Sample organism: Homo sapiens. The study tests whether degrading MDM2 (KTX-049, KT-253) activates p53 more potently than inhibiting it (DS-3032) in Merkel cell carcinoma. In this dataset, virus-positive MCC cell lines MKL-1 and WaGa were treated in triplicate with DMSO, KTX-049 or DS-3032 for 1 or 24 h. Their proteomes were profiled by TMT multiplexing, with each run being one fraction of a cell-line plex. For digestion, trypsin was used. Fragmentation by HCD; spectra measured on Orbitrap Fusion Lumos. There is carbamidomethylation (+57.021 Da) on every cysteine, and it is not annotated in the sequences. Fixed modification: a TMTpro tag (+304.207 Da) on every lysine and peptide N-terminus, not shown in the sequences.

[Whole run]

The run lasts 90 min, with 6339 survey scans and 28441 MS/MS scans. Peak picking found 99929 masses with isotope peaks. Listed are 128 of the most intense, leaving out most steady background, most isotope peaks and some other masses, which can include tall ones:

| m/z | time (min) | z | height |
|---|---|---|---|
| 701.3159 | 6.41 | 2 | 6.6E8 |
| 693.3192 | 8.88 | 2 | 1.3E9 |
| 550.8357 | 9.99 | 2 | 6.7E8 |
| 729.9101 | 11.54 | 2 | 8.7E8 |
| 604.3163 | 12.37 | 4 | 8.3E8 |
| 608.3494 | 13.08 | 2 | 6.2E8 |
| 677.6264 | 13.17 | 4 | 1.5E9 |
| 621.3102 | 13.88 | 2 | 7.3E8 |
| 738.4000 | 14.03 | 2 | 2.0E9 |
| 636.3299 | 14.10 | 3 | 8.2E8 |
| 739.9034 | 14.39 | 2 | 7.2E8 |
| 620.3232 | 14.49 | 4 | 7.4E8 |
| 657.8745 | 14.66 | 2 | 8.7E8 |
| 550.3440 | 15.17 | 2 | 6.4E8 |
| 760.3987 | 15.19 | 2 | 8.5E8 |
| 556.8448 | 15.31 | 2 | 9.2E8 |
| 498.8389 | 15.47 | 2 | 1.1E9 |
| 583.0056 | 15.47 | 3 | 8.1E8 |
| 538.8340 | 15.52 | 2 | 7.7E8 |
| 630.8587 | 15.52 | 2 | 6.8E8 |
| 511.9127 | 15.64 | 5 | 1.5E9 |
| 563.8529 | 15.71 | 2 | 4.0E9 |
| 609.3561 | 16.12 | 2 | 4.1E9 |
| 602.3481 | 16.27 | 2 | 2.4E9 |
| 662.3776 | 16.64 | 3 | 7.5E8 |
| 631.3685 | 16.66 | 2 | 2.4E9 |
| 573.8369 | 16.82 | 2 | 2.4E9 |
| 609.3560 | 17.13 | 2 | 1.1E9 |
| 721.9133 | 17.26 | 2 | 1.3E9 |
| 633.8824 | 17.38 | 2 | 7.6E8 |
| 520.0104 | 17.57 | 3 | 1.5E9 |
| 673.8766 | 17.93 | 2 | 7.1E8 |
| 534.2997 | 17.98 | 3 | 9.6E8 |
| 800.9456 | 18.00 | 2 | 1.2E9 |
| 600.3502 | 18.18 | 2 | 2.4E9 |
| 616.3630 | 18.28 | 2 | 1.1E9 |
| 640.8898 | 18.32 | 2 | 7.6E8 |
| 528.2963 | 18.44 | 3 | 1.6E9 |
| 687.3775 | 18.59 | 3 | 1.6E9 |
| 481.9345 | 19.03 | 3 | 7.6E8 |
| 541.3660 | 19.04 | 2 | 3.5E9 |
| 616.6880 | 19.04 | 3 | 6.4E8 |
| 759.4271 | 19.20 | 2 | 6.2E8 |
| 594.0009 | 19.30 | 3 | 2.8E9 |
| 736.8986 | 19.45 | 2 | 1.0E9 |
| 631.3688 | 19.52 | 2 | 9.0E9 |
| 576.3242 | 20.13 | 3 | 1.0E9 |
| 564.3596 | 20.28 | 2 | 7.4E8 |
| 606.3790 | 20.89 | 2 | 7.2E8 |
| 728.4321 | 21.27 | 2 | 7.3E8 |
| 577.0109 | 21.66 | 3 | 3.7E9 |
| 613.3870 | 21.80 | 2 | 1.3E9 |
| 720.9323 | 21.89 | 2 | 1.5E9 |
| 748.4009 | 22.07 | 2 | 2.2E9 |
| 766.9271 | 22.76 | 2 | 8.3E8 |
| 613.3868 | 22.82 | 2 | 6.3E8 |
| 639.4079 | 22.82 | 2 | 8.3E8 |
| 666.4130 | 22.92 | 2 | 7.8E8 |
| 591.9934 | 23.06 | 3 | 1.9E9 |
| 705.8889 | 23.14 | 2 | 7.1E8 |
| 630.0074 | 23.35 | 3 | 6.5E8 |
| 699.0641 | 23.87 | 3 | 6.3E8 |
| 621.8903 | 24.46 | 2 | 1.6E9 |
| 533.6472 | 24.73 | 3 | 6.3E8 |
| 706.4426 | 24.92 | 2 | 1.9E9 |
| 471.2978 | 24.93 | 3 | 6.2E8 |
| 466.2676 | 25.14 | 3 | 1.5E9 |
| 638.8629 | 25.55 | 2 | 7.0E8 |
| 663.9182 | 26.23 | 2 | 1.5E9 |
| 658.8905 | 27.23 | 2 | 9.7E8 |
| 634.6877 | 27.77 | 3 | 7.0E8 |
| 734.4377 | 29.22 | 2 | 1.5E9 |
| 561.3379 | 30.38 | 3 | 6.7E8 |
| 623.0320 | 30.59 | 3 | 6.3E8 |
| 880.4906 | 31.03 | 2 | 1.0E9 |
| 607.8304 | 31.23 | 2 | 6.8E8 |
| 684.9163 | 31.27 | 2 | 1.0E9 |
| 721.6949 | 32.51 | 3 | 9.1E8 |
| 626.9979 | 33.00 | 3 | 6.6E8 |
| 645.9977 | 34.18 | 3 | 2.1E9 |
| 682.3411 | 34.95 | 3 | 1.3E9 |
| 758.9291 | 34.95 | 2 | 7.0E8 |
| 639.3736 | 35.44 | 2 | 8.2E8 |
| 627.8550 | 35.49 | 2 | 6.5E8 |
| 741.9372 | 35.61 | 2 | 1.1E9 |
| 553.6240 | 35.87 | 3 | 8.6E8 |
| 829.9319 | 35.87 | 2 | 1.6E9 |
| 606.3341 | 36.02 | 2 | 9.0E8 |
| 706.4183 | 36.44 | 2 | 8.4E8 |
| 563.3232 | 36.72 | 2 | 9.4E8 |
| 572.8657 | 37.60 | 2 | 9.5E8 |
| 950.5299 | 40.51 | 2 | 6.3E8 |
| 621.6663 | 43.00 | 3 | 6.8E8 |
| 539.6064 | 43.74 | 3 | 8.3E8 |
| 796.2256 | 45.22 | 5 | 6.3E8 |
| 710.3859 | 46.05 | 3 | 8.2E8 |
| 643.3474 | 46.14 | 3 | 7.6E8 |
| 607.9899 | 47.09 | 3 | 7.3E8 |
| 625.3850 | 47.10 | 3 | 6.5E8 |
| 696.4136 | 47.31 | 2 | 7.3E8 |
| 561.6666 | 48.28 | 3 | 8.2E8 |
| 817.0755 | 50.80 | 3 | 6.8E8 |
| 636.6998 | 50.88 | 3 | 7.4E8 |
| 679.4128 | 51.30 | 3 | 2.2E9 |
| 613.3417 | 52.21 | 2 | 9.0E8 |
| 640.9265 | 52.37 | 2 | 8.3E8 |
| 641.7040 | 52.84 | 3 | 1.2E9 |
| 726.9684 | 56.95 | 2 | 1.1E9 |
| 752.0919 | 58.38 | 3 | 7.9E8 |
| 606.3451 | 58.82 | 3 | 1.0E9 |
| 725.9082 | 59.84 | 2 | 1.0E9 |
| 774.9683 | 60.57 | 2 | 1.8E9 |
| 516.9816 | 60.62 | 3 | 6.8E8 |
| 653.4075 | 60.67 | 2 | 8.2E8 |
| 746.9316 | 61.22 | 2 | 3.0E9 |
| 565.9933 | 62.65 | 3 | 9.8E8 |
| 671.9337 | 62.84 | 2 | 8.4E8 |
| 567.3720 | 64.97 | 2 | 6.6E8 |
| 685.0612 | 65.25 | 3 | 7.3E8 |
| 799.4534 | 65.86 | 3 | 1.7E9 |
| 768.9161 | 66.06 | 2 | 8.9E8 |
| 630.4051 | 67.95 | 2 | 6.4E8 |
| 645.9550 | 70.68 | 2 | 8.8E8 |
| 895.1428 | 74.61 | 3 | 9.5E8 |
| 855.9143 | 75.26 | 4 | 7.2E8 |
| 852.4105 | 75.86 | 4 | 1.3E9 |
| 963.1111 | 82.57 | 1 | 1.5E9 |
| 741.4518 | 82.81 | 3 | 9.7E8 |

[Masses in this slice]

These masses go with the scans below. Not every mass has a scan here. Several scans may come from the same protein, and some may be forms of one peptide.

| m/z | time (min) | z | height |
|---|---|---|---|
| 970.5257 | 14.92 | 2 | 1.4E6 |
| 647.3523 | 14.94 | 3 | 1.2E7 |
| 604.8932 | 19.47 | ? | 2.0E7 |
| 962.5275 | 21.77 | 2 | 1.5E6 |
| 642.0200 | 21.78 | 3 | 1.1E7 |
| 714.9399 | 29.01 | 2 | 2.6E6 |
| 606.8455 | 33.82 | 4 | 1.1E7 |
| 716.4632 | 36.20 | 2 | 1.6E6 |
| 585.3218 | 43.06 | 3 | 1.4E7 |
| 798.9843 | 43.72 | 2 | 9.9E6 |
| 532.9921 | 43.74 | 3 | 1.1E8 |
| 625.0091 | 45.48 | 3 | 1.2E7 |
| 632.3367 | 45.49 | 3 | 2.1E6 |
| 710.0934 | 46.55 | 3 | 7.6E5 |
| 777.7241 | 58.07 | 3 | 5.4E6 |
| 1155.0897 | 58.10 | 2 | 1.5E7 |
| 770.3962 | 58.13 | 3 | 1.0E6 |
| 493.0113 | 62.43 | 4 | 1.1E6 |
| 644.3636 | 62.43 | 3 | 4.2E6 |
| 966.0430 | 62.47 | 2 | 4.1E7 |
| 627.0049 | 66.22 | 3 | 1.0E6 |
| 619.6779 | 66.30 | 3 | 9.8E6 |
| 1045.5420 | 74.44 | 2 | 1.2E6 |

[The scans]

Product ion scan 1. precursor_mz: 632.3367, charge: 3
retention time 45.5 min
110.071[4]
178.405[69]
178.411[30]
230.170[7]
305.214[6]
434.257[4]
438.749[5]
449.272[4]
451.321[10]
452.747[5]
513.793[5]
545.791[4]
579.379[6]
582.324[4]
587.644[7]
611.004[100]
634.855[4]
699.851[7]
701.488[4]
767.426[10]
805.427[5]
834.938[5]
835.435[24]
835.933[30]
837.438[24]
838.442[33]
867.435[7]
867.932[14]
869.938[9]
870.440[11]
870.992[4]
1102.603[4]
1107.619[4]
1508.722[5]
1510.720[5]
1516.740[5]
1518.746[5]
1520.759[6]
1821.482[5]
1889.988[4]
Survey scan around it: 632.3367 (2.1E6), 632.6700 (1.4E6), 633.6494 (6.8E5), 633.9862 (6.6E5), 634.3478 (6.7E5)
Peak identities: none made
Assignment: no peptide assigned

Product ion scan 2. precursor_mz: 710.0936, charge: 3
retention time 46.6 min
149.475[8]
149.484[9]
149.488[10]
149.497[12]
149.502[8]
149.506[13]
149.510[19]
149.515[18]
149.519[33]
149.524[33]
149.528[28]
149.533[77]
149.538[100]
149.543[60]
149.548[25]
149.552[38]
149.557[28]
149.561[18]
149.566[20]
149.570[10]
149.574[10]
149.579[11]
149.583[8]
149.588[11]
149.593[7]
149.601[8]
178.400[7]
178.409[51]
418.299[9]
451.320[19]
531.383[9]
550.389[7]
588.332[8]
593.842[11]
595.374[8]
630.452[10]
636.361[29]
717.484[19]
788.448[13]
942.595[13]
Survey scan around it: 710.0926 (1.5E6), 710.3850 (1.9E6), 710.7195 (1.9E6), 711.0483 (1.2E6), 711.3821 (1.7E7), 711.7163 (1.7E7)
Peak identities:
451.320  y1
550.389  y2
593.842  y8++
418.299  b1
531.383  b2
630.452  b3
717.484  b4
942.595  b6
Assignment: IIVSPQPLSSDHVK, probability 0.90

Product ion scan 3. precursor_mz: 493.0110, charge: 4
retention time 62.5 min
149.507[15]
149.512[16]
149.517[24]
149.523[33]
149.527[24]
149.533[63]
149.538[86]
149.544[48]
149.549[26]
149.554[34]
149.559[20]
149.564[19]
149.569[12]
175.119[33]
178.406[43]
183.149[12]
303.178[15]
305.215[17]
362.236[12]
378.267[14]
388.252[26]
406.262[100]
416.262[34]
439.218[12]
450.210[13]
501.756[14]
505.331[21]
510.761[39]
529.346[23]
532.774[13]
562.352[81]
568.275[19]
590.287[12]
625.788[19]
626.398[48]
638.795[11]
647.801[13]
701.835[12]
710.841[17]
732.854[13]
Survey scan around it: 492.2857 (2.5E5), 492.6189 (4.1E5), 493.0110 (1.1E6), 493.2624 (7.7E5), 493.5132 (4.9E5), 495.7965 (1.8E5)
Peak identities:
175.119  y1
303.178  y2
416.262  y3
529.346  y4
626.398  y5
532.774  y9++
590.287  y10++
647.801  y11++
732.854  y13++
406.262  b1
505.331  b2
562.352  b3
638.795  y11-H2O++
378.267  a1
305.215  intact tag
Assignment: TVGIDDLTGEPLIQR with a calcium ion in place of two protons (+37.947 Da) (unlocalised), probability 0.90

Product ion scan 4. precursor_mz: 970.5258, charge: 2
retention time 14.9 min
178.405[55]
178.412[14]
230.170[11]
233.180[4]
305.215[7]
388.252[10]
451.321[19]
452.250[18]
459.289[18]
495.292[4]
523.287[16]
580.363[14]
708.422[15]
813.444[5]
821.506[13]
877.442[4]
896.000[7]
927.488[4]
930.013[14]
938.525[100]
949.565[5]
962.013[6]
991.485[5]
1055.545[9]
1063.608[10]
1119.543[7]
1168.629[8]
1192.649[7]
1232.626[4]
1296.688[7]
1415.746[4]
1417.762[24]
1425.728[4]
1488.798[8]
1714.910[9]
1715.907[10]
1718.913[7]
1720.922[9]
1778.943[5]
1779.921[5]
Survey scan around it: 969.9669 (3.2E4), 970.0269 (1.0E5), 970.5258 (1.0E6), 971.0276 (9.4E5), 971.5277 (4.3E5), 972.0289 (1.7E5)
Peak identities:
451.321  y1
580.363  y2
708.422  y3
821.506  y4
949.565  y5
1063.608  y6
1192.649  y7
1417.762  y9
1488.798  y10
452.250  b1
523.287  b2
877.442  b5
991.485  b6
1119.543  b7
1232.626  b8
459.289  b2-CH4SO
813.444  b5-CH4SO
927.488  b6-CH4SO
1055.545  b7-CH4SO
1168.629  b8-CH4SO
1296.688  b9-CH4SO
1425.728  b10-CH4SO
495.292  a2
938.525  p-CH4SO++
962.013  p-NH3++
305.215  intact tag
Assignment: M[Oxidation]APQENQLQEK, probability 0.99

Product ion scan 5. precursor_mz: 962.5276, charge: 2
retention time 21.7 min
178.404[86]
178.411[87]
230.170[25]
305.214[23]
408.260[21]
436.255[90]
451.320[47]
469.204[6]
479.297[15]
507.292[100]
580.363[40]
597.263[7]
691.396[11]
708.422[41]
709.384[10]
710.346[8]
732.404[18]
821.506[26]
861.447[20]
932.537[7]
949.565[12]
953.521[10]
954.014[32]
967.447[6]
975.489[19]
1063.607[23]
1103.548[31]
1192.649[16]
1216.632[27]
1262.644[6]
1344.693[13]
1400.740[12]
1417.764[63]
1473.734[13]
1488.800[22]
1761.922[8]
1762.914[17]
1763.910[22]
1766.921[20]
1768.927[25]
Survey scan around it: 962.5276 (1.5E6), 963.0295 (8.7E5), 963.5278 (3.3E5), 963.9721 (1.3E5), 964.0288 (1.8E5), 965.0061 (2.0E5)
Against scan 4, this peptide measures about 16.00 Da lighter. Shared peaks include that scan's y2, y3, y4, y5, y6, y7, y9 and y10. Shifted by that mass: that scan's b1 to 436.255, b2 to 507.292, b5 to 861.447, b6 to 975.489, b7 to 1103.548.
Peak identities:
451.320  y1
580.363  y2
708.422  y3
821.506  y4
949.565  y5
1063.607  y6
1192.649  y7
1417.764  y9
709.384  y9++
1488.800  y10
436.255  b1
507.292  b2
732.404  b4
861.447  b5
975.489  b6
1103.548  b7
1216.632  b8
1344.693  b9
1473.734  b10
691.396  y3-NH3
932.537  y5-NH3
1400.740  y9-NH3
408.260  a1
479.297  a2
953.521  p-H2O++
954.014  p-NH3++
469.204  internal PQEN
597.263  internal PQENQ
710.346  internal PQENQL
305.214  intact tag
Assignment: MAPQENQLQEK, probability 0.99

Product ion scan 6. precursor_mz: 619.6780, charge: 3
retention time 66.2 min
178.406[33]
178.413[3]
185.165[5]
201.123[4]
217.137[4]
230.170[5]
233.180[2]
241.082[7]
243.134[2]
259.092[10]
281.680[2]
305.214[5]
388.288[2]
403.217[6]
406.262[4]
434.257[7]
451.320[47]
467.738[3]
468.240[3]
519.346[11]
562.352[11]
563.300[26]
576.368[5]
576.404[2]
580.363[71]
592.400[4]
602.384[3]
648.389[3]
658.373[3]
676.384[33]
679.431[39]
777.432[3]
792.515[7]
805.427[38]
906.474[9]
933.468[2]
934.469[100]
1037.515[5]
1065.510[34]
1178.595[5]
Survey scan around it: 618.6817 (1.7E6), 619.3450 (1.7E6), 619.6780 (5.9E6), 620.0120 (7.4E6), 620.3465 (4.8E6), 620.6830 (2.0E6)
Peak identities:
451.320  y1
580.363  y2
679.431  y3
792.515  y4
434.257  b1
563.300  b2
676.384  b3
805.427  b4
934.469  b5
1065.510  b6
1178.595  b7
562.352  y2-H2O
281.680  y2-H2O++
658.373  b3-H2O
406.262  a1
648.389  a3
777.432  a4
906.474  a5
1037.515  a6
241.082  internal EE-H2O
243.134  internal EL
259.092  internal EE
305.214  intact tag
Assignment: EELEEMLVEK, probability 0.99

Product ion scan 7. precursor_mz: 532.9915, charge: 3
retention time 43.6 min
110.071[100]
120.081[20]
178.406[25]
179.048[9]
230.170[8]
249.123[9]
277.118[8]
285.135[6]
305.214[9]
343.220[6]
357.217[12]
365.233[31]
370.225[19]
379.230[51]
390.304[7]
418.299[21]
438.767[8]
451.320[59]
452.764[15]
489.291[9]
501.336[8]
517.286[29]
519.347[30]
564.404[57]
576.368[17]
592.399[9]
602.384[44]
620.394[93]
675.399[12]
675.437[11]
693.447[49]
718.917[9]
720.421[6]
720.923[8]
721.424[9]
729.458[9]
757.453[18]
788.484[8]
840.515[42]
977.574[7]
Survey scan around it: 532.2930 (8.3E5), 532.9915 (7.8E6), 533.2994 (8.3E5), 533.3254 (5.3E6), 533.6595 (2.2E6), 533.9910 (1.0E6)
Peak identities:
451.320  y1
564.404  y2
693.447  y3
840.515  y4
977.574  y5
489.291  y5++
418.299  b1
519.347  b2
620.394  b3
757.453  b4
379.230  b4++
452.764  b5++
517.286  b6++
675.437  y3-H2O
501.336  b2-H2O
602.384  b3-H2O
370.225  b4-H2O++
390.304  a1
592.399  a3
729.458  a4
249.123  internal FE-CO
277.118  internal FE
285.135  internal HF
110.071  imm. H
120.081  imm. F
305.214  intact tag
Assignment: ITTHFELK, probability 0.99

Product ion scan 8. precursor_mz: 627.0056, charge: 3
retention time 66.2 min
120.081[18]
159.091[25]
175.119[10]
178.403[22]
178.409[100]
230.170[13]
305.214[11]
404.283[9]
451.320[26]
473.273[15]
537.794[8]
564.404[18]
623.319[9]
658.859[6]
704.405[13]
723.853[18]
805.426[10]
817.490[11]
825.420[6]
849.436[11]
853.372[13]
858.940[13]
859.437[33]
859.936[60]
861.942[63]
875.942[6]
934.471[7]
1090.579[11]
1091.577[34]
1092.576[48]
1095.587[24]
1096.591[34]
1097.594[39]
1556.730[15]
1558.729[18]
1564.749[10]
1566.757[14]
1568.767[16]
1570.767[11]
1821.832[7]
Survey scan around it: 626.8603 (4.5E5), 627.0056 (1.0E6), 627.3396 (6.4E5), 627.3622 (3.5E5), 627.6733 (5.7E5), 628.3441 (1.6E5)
Peak identities: none made
Assignment: not identified

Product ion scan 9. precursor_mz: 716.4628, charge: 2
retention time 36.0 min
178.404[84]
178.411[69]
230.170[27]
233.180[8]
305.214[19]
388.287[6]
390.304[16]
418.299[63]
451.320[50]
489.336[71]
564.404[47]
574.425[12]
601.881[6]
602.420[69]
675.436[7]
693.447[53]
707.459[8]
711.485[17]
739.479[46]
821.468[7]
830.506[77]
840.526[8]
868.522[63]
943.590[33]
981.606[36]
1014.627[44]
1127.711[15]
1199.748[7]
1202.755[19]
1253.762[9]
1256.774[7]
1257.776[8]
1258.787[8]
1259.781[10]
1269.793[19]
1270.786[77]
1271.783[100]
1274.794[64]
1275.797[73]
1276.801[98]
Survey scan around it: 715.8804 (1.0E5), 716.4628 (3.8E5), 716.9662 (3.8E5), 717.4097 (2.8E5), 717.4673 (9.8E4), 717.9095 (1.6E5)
Peak identities:
451.320  y1
564.404  y2
693.447  y3
830.506  y4
943.590  y5
1014.627  y6
418.299  b1
489.336  b2
602.420  b3
739.479  b4
868.522  b5
981.606  b6
675.436  y3-H2O
390.304  a1
574.425  a3
711.485  a4
840.526  a5
707.459  p-H2O++
305.214  intact tag
Assignment: LALHELK, probability 0.99

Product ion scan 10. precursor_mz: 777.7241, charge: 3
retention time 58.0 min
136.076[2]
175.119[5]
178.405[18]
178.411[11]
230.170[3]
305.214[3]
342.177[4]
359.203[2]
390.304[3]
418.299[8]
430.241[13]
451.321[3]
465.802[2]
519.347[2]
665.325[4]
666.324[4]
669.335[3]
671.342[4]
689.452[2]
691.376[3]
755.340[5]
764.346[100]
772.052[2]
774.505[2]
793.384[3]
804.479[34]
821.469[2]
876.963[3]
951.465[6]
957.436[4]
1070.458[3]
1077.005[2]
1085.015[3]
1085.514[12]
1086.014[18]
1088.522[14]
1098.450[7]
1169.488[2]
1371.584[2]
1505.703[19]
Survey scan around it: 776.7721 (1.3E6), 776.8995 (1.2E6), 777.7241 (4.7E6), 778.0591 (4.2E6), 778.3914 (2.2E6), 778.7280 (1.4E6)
Peak identities:
175.119  y1
359.203  y3
430.241  y4
793.384  y7
764.346  y14++
957.436  y18++
418.299  b1
519.347  b2
689.452  b4
804.479  b5
342.177  y3-NH3
755.340  y14-H2O++
390.304  a1
772.052  p-NH3+++
136.076  imm. Y
305.214  intact tag
Assignment: ITGLDPAGPNFEYAEAPSR and a sodium ion in place of a proton (+21.982 Da), position not fixed by the fragments, probability 0.40

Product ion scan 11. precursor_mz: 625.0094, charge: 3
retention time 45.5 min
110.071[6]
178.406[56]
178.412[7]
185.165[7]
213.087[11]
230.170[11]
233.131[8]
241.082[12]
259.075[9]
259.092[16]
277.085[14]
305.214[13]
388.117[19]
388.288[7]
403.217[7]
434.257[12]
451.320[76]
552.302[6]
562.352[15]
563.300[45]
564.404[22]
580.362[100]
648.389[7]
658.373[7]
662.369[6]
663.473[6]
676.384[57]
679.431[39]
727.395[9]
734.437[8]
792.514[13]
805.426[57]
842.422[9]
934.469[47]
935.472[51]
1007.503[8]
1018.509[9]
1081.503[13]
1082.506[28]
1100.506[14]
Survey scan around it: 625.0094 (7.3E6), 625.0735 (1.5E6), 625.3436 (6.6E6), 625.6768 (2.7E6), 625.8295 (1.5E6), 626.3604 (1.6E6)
Against scan 6, this peptide measures about 15.99 Da heavier. Shared peaks include that scan's b2, b3, b4, b5, y1, y2, y3 and y4. Shifted by that mass: scan 6's b6 to 1081.503.
Peak identities:
451.320  y1
580.362  y2
679.431  y3
792.514  y4
434.257  b1
563.300  b2
676.384  b3
805.426  b4
934.469  b5
1081.503  b6
562.352  y2-H2O
658.373  b3-H2O
648.389  a3
241.082  internal EE-H2O
259.075  internal EM[Oxidation]-H2O
259.092  internal EE
277.085  internal EM[Oxidation]
305.214  intact tag
935.472  b5 13C
Assignment: EELEEM[Oxidation]LVEK, probability 0.99

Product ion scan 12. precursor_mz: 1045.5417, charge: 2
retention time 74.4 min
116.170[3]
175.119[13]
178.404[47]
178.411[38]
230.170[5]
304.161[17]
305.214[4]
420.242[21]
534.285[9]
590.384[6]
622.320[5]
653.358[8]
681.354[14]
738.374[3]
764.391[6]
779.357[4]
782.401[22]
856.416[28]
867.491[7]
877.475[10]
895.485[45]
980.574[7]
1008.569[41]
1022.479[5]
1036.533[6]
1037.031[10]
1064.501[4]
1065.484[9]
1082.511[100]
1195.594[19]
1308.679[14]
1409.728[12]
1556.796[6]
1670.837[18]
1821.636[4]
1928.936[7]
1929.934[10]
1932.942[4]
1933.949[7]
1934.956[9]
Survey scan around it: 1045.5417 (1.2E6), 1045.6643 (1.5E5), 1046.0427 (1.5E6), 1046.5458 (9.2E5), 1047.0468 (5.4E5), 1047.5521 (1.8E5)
Peak identities:
175.119  y1
304.161  y2
856.416  y8
1082.511  y10
1195.594  y11
1308.679  y12
1409.728  y13
1556.796  y14
1670.837  y15
420.242  b1
534.285  b2
681.354  b3
782.401  b4
895.485  b5
1008.569  b6
1064.501  y10-H2O
1065.484  y10-NH3
764.391  b4-H2O
877.475  b5-H2O
653.358  a3
867.491  a5
980.574  a6
1036.533  p-H2O++
1037.031  p-NH3++
305.214  intact tag
Assignment: DNFTLIPEGVN[Ammonia-loss]GIEER, probability 0.70

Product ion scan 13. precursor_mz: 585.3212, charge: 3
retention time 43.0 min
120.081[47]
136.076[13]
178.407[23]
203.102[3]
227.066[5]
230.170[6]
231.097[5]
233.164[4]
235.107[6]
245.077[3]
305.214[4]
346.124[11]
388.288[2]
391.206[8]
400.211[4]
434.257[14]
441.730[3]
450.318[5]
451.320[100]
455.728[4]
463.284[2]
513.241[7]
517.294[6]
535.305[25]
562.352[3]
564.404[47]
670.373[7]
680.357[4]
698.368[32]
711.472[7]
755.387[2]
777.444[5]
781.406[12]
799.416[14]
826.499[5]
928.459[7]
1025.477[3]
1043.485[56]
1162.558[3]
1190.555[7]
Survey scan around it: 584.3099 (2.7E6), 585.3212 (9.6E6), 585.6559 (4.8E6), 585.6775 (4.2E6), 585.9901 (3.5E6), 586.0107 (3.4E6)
Peak identities:
451.320  y1
564.404  y2
711.472  y3
826.499  y4
434.257  b1
535.305  b2
698.368  b3
799.416  b4
928.459  b5
1043.485  b6
1190.555  b7
517.294  b2-H2O
680.357  b3-H2O
781.406  b4-H2O
1025.477  b6-H2O
670.373  a3
1162.558  a7
203.102  internal TE-CO
227.066  internal ED-H2O
231.097  internal TE
245.077  internal ED
346.124  internal TED
120.081  imm. F
136.076  imm. Y
305.214  intact tag
Assignment: ETYTEDFIK, probability 0.99

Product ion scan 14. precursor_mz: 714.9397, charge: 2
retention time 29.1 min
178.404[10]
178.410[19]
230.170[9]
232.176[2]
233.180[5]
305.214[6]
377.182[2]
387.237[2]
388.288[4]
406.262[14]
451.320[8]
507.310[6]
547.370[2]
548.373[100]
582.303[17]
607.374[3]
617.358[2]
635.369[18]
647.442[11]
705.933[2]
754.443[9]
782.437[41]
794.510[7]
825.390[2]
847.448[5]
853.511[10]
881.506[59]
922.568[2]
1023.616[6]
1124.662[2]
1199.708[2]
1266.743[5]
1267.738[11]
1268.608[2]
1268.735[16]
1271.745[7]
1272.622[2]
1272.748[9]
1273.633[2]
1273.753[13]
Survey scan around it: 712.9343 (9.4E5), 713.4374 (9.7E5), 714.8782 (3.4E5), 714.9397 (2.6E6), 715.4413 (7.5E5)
Peak identities:
451.320  y1
548.373  y2
647.442  y3
794.510  y4
922.568  y5
1023.616  y6
406.262  b1
507.310  b2
635.369  b3
782.437  b4
881.506  b5
617.358  b3-H2O
607.374  a3
754.443  a4
853.511  a5
705.933  p-H2O++
377.182  internal TQF
305.214  intact tag
Assignment: TTQFVPK, probability 0.99

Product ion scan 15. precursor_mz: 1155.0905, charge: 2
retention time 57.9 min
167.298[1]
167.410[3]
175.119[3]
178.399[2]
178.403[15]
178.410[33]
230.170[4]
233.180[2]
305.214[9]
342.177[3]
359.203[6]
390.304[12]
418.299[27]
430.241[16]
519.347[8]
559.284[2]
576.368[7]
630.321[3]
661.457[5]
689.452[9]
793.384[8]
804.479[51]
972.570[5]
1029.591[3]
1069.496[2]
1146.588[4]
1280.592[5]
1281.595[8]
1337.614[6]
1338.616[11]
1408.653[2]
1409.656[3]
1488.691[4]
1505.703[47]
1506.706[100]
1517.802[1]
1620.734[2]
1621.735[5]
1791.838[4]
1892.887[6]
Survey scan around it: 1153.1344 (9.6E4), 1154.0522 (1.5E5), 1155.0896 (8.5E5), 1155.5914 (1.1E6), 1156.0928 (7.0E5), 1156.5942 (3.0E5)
Peak identities:
175.119  y1
359.203  y3
430.241  y4
559.284  y5
630.321  y6
793.384  y7
1069.496  y9
1280.592  y11
1337.614  y12
1408.653  y13
1505.703  y14
1620.734  y15
418.299  b1
519.347  b2
576.368  b3
689.452  b4
804.479  b5
972.570  b7
1029.591  b8
342.177  y3-NH3
390.304  a1
661.457  a4
1146.588  p-NH3++
305.214  intact tag
1281.595  y11 13C
Assignment: ITGLDPAGPNFEYAEAPSR, probability 0.99

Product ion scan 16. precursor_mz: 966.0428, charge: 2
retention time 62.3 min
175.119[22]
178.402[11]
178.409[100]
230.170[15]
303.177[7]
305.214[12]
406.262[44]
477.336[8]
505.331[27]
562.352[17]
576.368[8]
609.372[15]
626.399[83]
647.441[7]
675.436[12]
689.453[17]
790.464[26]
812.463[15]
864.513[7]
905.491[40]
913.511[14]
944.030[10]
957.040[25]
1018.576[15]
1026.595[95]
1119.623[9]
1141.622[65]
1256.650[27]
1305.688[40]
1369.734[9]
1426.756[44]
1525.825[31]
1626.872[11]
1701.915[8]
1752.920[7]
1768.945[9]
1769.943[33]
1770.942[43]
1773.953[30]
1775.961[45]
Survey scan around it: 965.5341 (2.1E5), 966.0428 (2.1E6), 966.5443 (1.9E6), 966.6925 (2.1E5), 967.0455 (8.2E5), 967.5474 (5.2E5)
Against scan 3, the neutral mass is about 37.94 Da lighter. Shared peaks include that scan's b1, b2, b3, y1, y2 and y5.
Peak identities:
175.119  y1
303.177  y2
626.399  y5
812.463  y7
913.511  y8
1026.595  y9
1141.622  y10
1256.650  y11
1369.734  y12
1426.756  y13
1525.825  y14
406.262  b1
505.331  b2
562.352  b3
675.436  b4
790.464  b5
905.491  b6
1018.576  b7
1119.623  b8
1305.688  b10
609.372  y5-NH3
477.336  a2
647.441  a4
957.040  p-H2O++
305.214  intact tag
Assignment: TVGIDDLTGEPLIQR, probability 0.99

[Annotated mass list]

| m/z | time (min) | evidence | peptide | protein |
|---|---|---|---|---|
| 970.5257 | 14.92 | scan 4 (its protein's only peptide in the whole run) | M[Oxidation]APQENQLQEK | XRCC4 (rests on one peptide) |
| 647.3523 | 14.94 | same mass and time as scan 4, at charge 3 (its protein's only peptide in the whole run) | M[Oxidation]APQENQLQEK | XRCC4 (rests on one peptide) |
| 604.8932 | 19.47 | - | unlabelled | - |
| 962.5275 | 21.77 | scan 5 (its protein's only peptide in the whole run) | MAPQENQLQEK | XRCC4 (rests on one peptide) |
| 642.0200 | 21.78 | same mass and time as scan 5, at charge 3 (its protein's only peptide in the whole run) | MAPQENQLQEK | XRCC4 (rests on one peptide) |
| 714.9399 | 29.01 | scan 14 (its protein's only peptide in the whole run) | TTQFVPK | SENP2 (rests on one peptide) |
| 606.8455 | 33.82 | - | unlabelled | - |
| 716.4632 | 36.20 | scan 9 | LALHELK | AK3 |
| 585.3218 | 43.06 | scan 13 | ETYTEDFIK | MRPS9 |
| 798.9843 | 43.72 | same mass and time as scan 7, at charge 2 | ITTHFELK | AK3 |
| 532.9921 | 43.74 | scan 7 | ITTHFELK | AK3 |
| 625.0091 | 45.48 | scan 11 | EELEEM[Oxidation]LVEK | MRPS9 |
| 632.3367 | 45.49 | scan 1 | unlabelled | - |
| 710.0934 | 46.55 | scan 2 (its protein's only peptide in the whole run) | IIVSPQPLSSDHVK | NLK (rests on one peptide) |
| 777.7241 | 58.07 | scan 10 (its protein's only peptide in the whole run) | ITGLDPAGPNFEYAEAPSR, carrying a sodium ion in place of a proton (+21.982 Da) at an undetermined site (only a guess) | LPL, if the peptide is right (rests on one peptide) |
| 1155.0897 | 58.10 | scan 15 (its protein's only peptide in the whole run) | ITGLDPAGPNFEYAEAPSR | LPL (rests on one peptide) |
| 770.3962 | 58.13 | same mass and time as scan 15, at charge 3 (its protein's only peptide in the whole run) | ITGLDPAGPNFEYAEAPSR | LPL (rests on one peptide) |
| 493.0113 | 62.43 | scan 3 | TVGIDDLTGEPLIQR with a calcium ion in place of two protons (+37.947 Da) (unlocalised) | AK3 |
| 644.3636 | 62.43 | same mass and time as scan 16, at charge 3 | TVGIDDLTGEPLIQR | AK3 |
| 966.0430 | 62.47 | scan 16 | TVGIDDLTGEPLIQR | AK3 |
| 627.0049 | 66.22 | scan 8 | unlabelled | - |
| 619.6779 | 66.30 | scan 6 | EELEEMLVEK | MRPS9 |
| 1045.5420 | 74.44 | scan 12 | DNFTLIPEGVN[Ammonia-loss]GIEER (uncertain) | CRMP1, if the peptide is right |

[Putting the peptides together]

- Scans 3, 7, 9 and 16: 3 peptides of GTP:AMP phosphotransferase AK3, mitochondrial (AK3, Q9UIJ7). These scans cover residues 27-34, 74-80 and 147-161 of its 227 residues.
- Scans 6, 11 and 13: 2 peptides of Small ribosomal subunit protein uS9m (MRPS9, P82933). These scans cover residues 67-75 and 203-212 of its 396 residues.